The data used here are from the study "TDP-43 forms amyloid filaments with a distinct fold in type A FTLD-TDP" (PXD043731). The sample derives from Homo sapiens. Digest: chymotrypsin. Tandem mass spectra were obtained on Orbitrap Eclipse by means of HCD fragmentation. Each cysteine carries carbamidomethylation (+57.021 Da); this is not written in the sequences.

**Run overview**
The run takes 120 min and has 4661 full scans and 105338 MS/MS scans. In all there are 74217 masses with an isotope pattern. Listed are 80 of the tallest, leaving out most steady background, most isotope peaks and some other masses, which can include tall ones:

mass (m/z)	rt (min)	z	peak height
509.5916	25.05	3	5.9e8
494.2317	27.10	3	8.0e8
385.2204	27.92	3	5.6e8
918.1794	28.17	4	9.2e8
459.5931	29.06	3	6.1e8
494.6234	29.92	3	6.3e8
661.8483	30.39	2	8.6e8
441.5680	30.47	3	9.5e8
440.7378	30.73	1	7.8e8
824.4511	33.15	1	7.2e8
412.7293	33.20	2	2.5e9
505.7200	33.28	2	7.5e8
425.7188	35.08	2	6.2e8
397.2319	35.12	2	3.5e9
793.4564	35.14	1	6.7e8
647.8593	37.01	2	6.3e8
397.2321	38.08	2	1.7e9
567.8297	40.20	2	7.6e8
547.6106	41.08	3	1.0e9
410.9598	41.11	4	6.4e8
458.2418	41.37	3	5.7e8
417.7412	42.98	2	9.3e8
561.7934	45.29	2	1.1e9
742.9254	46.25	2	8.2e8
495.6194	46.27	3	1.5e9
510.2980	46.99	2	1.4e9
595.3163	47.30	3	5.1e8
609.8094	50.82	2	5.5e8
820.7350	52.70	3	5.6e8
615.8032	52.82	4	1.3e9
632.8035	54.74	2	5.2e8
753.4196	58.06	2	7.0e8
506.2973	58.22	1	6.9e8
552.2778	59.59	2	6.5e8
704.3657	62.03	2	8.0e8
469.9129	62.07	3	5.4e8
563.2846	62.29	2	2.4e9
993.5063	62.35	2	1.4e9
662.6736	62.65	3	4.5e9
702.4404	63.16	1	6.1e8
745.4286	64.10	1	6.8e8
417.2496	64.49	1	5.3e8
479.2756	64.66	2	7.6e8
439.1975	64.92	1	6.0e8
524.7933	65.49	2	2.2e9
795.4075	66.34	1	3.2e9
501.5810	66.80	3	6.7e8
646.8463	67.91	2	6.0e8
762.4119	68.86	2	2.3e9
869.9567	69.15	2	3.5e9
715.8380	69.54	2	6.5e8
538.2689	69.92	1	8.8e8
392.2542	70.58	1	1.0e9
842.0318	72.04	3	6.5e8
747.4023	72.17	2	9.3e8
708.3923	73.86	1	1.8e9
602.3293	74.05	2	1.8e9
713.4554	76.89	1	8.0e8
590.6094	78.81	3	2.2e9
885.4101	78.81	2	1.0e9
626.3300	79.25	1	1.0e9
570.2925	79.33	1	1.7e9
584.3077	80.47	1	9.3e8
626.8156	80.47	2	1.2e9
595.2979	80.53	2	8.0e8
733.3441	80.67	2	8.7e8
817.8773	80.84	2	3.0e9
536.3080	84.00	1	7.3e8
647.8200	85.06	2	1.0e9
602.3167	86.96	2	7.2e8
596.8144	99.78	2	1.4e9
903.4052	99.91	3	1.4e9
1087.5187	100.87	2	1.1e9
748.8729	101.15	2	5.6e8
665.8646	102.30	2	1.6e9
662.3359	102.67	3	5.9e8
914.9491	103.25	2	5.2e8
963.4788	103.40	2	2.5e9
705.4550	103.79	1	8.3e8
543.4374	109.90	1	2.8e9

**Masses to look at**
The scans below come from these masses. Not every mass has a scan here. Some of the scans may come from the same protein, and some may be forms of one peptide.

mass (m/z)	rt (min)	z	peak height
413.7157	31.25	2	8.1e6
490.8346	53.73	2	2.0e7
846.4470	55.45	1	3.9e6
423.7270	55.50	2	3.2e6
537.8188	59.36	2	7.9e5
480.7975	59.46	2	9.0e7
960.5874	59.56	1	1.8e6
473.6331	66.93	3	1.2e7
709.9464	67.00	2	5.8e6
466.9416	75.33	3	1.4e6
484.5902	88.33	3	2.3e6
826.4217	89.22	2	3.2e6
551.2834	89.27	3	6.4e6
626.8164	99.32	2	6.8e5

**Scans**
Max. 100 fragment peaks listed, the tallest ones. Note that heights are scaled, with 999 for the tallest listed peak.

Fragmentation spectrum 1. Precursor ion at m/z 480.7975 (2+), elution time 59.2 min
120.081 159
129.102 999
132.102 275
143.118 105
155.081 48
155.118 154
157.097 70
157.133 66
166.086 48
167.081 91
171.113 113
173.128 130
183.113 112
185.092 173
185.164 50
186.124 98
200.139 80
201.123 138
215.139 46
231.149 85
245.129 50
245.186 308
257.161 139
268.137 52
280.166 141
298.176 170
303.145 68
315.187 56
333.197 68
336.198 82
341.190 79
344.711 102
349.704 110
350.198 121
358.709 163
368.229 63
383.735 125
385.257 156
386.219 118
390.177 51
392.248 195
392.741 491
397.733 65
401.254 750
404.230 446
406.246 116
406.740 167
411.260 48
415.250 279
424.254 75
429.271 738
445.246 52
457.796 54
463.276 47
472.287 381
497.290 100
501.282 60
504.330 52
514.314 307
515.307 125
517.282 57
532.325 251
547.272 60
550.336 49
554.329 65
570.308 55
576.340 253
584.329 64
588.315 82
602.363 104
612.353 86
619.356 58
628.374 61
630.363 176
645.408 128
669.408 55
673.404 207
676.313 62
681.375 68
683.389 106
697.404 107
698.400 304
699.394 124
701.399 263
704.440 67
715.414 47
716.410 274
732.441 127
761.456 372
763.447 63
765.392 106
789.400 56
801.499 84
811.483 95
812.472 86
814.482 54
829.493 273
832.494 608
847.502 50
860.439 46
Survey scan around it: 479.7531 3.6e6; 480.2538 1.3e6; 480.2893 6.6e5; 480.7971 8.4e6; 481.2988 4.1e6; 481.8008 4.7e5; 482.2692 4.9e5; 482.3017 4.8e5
Ranking:
1. KAGKFPSLL - 99%
Ion assignments: 132.10 = y1 +L, 245.19 = y2 +L, 429.27 = y4 +PS, 576.34 = y5 +F, 704.44 = y6 +K, 761.46 = y7 +G, 832.49 = y8 +A, 200.14 = b2 +KA, 257.16 = b3 +G, 385.26 = b4 +K, 532.33 = b5 +F, 716.41 = b7 +PS, 358.71 = b7²⁺, 829.49 = b8 +L, 415.25 = b8²⁺, 411.26 = y4-H2O, 814.48 = y8-H2O, 183.11 = b2-NH3, 368.23 = b4-NH3, 514.31 = b5-H2O, 612.35 = b6-NH3, 698.40 = b7-H2O, 349.70 = b7-H2O²⁺, 350.20 = b7-NH3²⁺, 811.48 = b8-H2O, 812.47 = b8-NH3, 406.25 = b8-H2O²⁺, 406.74 = b8-NH3²⁺, 504.33 = a5, 801.50 = a8, 472.29 = precursor-NH3²⁺, 157.10 = internal-PS-CO, 167.08 = internal-PS-H2O, 173.13 = internal-SL-CO, 185.09 = internal-PS, 186.12 = internal-GK, 201.12 = internal-SL, 245.13 = internal-FP, 280.17 = internal-PSL-H2O, 298.18 = internal-PSL, 404.23 = internal-AGKF, 445.25 = internal-FPSL, 120.08 = imm F

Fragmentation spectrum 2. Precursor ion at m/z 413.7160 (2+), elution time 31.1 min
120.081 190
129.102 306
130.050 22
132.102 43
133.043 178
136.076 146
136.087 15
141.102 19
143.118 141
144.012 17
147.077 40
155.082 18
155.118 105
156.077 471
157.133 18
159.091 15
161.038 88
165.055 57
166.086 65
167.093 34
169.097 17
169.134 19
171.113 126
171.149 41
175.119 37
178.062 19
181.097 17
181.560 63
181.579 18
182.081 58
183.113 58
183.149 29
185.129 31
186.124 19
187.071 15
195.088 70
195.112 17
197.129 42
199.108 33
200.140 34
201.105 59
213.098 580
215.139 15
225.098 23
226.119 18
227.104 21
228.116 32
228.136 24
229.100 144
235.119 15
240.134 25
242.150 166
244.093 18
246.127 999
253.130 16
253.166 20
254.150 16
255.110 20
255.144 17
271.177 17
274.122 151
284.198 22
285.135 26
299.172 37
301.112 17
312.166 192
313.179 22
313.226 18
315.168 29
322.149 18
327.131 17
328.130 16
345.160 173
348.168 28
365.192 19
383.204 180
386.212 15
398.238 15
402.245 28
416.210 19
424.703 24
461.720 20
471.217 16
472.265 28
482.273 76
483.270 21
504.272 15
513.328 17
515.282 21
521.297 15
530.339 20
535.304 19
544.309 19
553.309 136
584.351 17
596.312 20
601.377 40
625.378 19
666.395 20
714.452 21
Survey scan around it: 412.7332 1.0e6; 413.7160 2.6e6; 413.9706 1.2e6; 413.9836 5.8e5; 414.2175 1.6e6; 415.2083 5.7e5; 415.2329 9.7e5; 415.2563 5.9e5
Ranking:
1. CLAVAVGH - 99%
Ion assignments: 156.08 = y1 +H, 213.10 = y2 +G, 312.17 = y3 +V, 383.20 = y4 +A, 482.27 = y5 +V, 553.31 = y6 +A, 666.40 = y7 +L, 274.12 = b2 +CL, 345.16 = b3 +A, 195.09 = y2-H2O, 365.19 = y4-H2O, 133.04 = a1, 246.13 = a2, 143.12 = internal-AV-CO, 157.13 = internal-LA-CO, 171.11 = internal-AV, 185.13 = internal-LA, 228.14 = internal-AVG, 242.15 = internal-AVA, 284.20 = internal-LAV

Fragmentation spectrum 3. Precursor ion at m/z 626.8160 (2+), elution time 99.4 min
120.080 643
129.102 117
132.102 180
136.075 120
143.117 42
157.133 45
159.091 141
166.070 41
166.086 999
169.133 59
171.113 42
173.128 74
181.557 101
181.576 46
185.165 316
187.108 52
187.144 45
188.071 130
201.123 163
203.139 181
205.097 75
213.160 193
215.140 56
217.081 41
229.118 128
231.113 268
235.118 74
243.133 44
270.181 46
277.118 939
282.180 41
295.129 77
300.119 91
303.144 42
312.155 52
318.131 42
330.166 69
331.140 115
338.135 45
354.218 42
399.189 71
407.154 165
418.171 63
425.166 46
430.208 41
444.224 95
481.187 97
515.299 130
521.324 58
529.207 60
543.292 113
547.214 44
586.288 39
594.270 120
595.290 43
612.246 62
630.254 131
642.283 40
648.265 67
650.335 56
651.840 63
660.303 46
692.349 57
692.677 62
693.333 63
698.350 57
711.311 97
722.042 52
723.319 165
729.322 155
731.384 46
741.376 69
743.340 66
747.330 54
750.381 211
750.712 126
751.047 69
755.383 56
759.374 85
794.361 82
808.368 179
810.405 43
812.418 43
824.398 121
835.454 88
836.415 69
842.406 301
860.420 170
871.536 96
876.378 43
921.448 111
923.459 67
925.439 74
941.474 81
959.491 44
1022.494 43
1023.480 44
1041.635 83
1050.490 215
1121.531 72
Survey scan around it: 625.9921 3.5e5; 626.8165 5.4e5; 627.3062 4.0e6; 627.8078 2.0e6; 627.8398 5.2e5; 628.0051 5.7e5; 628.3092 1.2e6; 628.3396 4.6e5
Ranking:
1. VDIPHMDIEAL - 90%
Ion assignments: 132.10 = y1 +L, 203.14 = y2 +A, 925.44 = y8, 693.33 = b6, 808.37 = b7 +D, 921.45 = b8 +I, 1050.49 = b9 +E, 1121.53 = b10 +A, 187.11 = a2, 1022.49 = a9

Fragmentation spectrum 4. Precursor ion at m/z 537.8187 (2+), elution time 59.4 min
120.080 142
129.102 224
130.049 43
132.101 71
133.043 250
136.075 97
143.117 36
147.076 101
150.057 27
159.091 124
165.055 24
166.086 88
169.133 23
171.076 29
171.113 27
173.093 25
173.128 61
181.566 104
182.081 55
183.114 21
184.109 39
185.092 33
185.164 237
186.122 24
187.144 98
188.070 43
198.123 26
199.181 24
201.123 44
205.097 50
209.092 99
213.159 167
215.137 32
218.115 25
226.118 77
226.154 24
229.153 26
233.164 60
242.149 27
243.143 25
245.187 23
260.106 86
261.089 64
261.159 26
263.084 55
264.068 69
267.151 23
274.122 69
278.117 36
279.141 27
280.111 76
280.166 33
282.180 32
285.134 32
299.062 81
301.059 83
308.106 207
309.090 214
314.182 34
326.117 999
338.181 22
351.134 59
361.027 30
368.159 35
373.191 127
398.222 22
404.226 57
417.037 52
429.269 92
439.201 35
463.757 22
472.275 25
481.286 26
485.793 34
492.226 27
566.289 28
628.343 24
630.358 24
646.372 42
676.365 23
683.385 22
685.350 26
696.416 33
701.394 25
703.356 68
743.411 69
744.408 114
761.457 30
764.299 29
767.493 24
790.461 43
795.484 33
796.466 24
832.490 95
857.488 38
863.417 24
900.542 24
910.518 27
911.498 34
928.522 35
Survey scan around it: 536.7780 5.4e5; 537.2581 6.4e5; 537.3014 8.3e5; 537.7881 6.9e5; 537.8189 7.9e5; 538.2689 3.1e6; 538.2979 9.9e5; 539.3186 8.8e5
Relative to scan 1, this peptide measures about 114.04 Da heavier. Shared peaks include that scan's y1, y2, y4, y7 and y8. Shifted by that mass, divided by the ion's charge: that scan's b2 to 314.18 (b3 here), b5 to 646.37 (b6 here), b8²⁺ to 472.28 (b9²⁺ here).
Ranking:
1. NKAGKFPSLL - 90%
Ion assignments: 132.10 = y1 +L, 245.19 = y2 +L, 429.27 = y4 +PS, 761.46 = y7 +GKF, 832.49 = y8 +A, 243.14 = b2 +NK, 314.18 = b3 +A, 646.37 = b6 +GKF, 743.41 = b7 +P, 472.28 = b9²⁺ +SL, 226.12 = b2-NH3, 481.29 = b5-H2O, 463.76 = b9-NH3²⁺, 120.08 = imm F

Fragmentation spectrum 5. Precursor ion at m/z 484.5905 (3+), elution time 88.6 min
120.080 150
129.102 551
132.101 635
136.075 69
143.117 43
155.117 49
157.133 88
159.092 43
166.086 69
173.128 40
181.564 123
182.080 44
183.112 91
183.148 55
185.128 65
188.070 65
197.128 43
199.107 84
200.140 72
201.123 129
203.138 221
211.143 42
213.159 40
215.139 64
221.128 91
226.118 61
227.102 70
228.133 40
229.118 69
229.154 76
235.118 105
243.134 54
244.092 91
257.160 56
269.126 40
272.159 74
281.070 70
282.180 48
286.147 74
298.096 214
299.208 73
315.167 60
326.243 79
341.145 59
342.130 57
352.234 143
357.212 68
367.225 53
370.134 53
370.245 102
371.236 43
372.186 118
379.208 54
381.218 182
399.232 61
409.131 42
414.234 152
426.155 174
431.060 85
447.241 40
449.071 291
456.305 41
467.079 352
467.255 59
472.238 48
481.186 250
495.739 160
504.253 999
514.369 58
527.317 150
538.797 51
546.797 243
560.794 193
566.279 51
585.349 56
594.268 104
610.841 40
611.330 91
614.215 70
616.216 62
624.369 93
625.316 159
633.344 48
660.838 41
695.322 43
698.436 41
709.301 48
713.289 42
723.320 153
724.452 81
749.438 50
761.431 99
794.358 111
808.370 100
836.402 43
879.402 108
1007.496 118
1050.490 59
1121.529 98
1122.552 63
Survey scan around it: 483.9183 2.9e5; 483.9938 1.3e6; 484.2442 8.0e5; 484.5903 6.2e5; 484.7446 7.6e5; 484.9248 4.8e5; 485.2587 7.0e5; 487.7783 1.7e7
Relative to scan 3, this peptide measures about 199.13 Da heavier. Shared peaks include that scan's y1 and y2. Shifted by that mass: that scan's b7 to 1007.50 (b9 here).
Ranking:
1. KAVDIPHMDIEAL - 99%
Ion assignments: 132.10 = y1 +L, 203.14 = y2 +A, 200.14 = b2 +KA, 299.21 = b3 +V, 414.23 = b4 +D, 527.32 = b5 +I, 624.37 = b6 +P, 761.43 = b7 +H, 381.22 = b7²⁺, 1007.50 = b9 +MD, 504.25 = b9²⁺, 560.79 = b10²⁺ +I, 625.32 = b11²⁺ +E, 660.84 = b12²⁺ +A, 185.13 = y2-H2O, 183.11 = b2-NH3, 282.18 = b3-NH3, 199.11 = b4-NH3²⁺, 495.74 = b9-NH3²⁺, 481.19 = internal-PHMD, 594.27 = internal-PHMDI

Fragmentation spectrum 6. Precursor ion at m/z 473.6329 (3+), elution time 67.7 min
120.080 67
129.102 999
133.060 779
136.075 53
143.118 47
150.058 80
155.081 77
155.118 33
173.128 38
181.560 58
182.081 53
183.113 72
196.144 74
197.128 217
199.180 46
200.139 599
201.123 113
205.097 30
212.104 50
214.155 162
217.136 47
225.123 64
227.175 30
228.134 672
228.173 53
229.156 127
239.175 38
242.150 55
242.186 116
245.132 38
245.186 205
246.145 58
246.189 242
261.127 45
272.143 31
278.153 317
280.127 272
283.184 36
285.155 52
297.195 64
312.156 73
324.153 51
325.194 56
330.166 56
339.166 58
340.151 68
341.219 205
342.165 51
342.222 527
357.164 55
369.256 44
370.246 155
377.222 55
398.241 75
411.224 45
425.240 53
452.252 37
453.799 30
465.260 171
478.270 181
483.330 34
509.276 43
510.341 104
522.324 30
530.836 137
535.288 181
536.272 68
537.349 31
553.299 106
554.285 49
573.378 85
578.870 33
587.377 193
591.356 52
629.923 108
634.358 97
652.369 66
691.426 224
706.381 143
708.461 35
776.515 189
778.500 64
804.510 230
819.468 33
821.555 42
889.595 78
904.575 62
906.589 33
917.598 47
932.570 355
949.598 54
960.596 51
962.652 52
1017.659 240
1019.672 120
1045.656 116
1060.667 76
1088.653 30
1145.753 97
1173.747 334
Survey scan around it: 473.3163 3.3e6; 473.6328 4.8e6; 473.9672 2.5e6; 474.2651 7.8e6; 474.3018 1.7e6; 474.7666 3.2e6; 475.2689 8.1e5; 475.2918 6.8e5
Ranking:
1. IKQIPRILGPGLN - 99%
Ion assignments: 133.06 = y1 +N, 246.15 = y2 +L, 242.19 = b2 +IK, 370.25 = b3 +Q, 483.33 = b4 +I, 962.65 = b8, 1019.67 = b9 +G, 510.34 = b9²⁺, 1173.75 = b11 +PG, 587.38 = b11²⁺, 228.13 = y2-H2O, 285.16 = y3-H2O, 553.30 = y6-NH3, 1145.75 = a11

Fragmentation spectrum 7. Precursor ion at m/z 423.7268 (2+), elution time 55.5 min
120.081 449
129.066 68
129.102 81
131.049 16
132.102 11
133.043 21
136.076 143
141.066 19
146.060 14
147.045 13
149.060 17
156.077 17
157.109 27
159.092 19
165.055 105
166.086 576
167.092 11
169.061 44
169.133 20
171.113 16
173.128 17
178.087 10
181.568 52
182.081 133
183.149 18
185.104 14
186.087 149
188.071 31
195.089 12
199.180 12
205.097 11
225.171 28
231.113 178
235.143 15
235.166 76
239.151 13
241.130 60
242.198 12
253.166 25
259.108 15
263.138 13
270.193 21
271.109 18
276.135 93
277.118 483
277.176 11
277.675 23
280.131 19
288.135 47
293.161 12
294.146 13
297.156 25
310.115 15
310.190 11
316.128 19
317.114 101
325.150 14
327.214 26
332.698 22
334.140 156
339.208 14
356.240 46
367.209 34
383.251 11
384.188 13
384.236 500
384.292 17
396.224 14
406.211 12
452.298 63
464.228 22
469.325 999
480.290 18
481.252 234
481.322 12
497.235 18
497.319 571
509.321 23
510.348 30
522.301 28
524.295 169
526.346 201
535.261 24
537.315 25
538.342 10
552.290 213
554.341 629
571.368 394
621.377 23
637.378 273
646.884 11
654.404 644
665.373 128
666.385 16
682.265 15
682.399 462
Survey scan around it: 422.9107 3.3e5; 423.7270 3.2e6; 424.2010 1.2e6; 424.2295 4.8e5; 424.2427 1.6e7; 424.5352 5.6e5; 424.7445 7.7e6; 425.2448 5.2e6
Ranking:
1. (pyro)-QNVRALY - 90%
Ion assignments: 182.08 = y1 +Y, 522.30 = y4 +RAL, 621.38 = y5 +V, 325.15 = b3 +(pyro)-QNV, 481.25 = b4 +R, 241.13 = b4²⁺, 552.29 = b5 +A, 665.37 = b6 +L, 464.23 = b4-NH3, 535.26 = b5-NH3, 297.16 = a3, 524.30 = a5, 637.38 = a6, 136.08 = imm Y

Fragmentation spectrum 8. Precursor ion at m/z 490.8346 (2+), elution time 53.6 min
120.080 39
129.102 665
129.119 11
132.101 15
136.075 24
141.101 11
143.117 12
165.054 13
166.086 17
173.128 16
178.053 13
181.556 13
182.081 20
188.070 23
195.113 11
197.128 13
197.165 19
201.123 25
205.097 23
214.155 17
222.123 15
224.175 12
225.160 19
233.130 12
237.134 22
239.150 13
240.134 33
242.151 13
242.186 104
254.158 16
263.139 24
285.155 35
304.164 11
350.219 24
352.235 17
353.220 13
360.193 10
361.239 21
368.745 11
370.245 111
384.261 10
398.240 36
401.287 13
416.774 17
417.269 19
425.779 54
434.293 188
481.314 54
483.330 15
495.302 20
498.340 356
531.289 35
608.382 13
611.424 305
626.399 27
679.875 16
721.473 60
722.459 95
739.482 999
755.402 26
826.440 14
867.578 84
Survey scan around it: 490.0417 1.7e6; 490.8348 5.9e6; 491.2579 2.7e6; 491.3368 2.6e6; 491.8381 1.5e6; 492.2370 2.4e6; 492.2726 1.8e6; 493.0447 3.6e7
Against scan 6, this peptide measures about 438.22 Da lighter. The peaks in common include that scan's b2, b3 and b4.
Ranking:
1. IKQIPRIL - 99%
Ion assignments: 132.10 = y1 +L, 401.29 = y3 +RI, 498.34 = y4 +P, 611.42 = y5 +I, 739.48 = y6 +Q, 867.58 = y7 +K, 434.29 = y7²⁺, 242.19 = b2 +IK, 370.25 = b3 +Q, 483.33 = b4 +I, 368.75 = b6²⁺ +PR, 384.26 = y3-NH3, 481.31 = y4-NH3, 722.46 = y6-NH3, 425.78 = y7-NH3²⁺, 224.18 = b2-H2O, 225.16 = b2-NH3, 352.24 = b3-H2O, 353.22 = b3-NH3, 416.77 = b7-NH3²⁺, 214.16 = internal-QI-CO, 242.15 = internal-QI, 495.30 = internal-QIPR

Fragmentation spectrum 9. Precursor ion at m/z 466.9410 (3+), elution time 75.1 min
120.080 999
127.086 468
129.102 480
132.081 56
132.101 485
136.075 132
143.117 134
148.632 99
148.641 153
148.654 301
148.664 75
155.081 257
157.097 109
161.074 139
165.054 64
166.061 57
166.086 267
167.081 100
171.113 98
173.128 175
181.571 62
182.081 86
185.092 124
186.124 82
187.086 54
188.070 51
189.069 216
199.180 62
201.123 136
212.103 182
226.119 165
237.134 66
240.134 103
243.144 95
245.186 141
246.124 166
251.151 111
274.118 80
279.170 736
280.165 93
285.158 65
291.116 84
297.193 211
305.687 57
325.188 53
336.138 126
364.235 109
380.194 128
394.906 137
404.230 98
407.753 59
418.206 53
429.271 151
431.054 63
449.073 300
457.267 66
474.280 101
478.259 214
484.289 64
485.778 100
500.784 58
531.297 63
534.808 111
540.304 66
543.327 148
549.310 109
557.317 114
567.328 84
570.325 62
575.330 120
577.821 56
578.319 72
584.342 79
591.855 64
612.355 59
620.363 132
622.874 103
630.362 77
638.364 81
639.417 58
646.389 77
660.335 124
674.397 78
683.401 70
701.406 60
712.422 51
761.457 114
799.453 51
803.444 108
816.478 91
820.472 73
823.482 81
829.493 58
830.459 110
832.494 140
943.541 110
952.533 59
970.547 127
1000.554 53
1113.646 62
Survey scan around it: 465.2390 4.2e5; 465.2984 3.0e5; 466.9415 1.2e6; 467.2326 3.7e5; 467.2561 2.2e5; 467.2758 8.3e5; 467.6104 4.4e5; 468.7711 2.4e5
Relative to scan 4, the neutral mass is about 324.18 Da heavier. Recurring here: scan 4's y1, y2, y4, y7 and y8. Shifted by that mass: scan 4's b2 to 567.33 (b6 here), b3 to 638.36 (b7 here), b6 to 970.55 (b10 here).
Ranking:
1. GPGLNKAGKFPSLL - 99%
Ion assignments: 132.10 = y1 +L, 245.19 = y2 +L, 429.27 = y4 +PS, 761.46 = y7 +GKF, 832.49 = y8 +A, 622.87 = y12²⁺, 155.08 = b2 +GP, 212.10 = b3 +G, 325.19 = b4 +L, 567.33 = b6 +NK, 638.36 = b7 +A, 823.48 = b9 +GK, 970.55 = b10 +F, 485.78 = b10²⁺, 577.82 = b12²⁺ +PS, 549.31 = b6-H2O, 952.53 = b10-H2O, 127.09 = a2, 297.19 = a4, 285.16 = internal-GLN, 404.23 = internal-AGKF, 120.08 = imm F, 578.32 = b12²⁺ isotope

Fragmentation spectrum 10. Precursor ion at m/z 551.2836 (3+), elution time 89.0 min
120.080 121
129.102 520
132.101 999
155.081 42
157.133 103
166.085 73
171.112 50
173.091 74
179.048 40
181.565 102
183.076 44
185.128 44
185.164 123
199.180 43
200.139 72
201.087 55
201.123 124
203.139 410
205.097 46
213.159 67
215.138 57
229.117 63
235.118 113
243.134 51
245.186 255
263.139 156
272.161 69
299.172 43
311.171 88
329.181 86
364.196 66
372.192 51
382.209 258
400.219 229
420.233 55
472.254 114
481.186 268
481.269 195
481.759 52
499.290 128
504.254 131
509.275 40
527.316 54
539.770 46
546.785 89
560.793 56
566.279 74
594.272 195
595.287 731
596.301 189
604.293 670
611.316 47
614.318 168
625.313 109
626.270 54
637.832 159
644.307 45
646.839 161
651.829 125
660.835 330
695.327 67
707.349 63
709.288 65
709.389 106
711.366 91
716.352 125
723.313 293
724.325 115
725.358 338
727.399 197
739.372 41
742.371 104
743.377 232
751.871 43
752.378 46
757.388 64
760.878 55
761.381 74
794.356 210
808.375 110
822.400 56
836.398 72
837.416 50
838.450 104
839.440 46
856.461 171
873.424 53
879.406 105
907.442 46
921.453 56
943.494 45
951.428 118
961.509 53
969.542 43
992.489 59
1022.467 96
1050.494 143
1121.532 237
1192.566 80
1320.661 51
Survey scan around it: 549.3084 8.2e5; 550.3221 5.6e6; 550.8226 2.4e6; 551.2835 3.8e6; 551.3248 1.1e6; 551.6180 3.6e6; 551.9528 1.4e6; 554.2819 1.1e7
Compared with scan 5, the neutral mass is about 200.08 Da heavier. The peaks in common include scan 5's y1 and y2. Moved by the same mass: scan 5's b2 to 400.22 (b4 here), b3 to 499.29 (b5 here), b4 to 614.32 (b6 here), b5 to 727.40 (b7 here), b7 to 961.51 (b9 here).
Ranking:
1. EAKAVDIPHMDIEAL - 99%
Ion assignments: 132.10 = y1 +L, 203.14 = y2 +A, 201.09 = b2 +EA, 329.18 = b3 +K, 400.22 = b4 +A, 499.29 = b5 +V, 614.32 = b6 +D, 727.40 = b7 +I, 364.20 = b7²⁺, 961.51 = b9 +PH, 546.79 = b10²⁺ +M, 604.29 = b11²⁺ +D, 1320.66 = b12 +I, 660.84 = b12²⁺, 725.36 = b13²⁺ +E, 760.88 = b14²⁺ +A, 185.13 = y2-H2O, 907.44 = y8-H2O, 183.08 = b2-H2O, 311.17 = b3-H2O, 382.21 = b4-H2O, 481.27 = b5-H2O, 596.30 = b6-H2O, 709.39 = b7-H2O, 943.49 = b9-H2O, 472.25 = b9-H2O²⁺, 595.29 = b11-H2O²⁺, 651.83 = b12-H2O²⁺, 716.35 = b13-H2O²⁺, 751.87 = b14-H2O²⁺, 173.09 = a2, 171.11 = internal-AV, 200.14 = internal-AK, 201.12 = internal-DI-CO, 215.14 = internal-IE-CO, 229.12 = internal-DI, 235.12 = internal-PH, 243.13 = internal-IE, 481.19 = internal-PHMD, 594.27 = internal-PHMDI, 723.31 = internal-PHMDIE, 752.38 = b14-H2O²⁺ isotope, 761.38 = b14²⁺ isotope

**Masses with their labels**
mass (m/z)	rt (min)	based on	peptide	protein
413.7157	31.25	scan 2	CLAVAVGH	RPL10A
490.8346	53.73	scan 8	IKQIPRIL	RPL10A
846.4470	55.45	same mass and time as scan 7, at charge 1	(pyro)-QNVRALY	RPL10A
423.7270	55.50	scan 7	(pyro)-QNVRALY	RPL10A
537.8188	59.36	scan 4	NKAGKFPSLL	RPL10A
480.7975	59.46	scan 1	KAGKFPSLL	RPL10A
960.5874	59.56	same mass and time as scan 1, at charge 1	KAGKFPSLL	RPL10A
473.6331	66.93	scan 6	IKQIPRILGPGLN	RPL10A
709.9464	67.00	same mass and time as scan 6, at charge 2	IKQIPRILGPGLN	RPL10A
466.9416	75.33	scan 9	GPGLNKAGKFPSLL	RPL10A
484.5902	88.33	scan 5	KAVDIPHMDIEAL	RPL10A
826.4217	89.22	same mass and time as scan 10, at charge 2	EAKAVDIPHMDIEAL	RPL10A
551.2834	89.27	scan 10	EAKAVDIPHMDIEAL	RPL10A
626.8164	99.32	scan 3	VDIPHMDIEAL	RPL10A

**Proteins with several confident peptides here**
- Scans 1, 2, 3, 4, 5, 6, 7, 8, 9 and 10: 10 peptides of Large ribosomal subunit protein uL1 (RPL10A, P62906). These scans cover residues 76-90, 117-138, 164-171 and 199-205 of its 217 residues.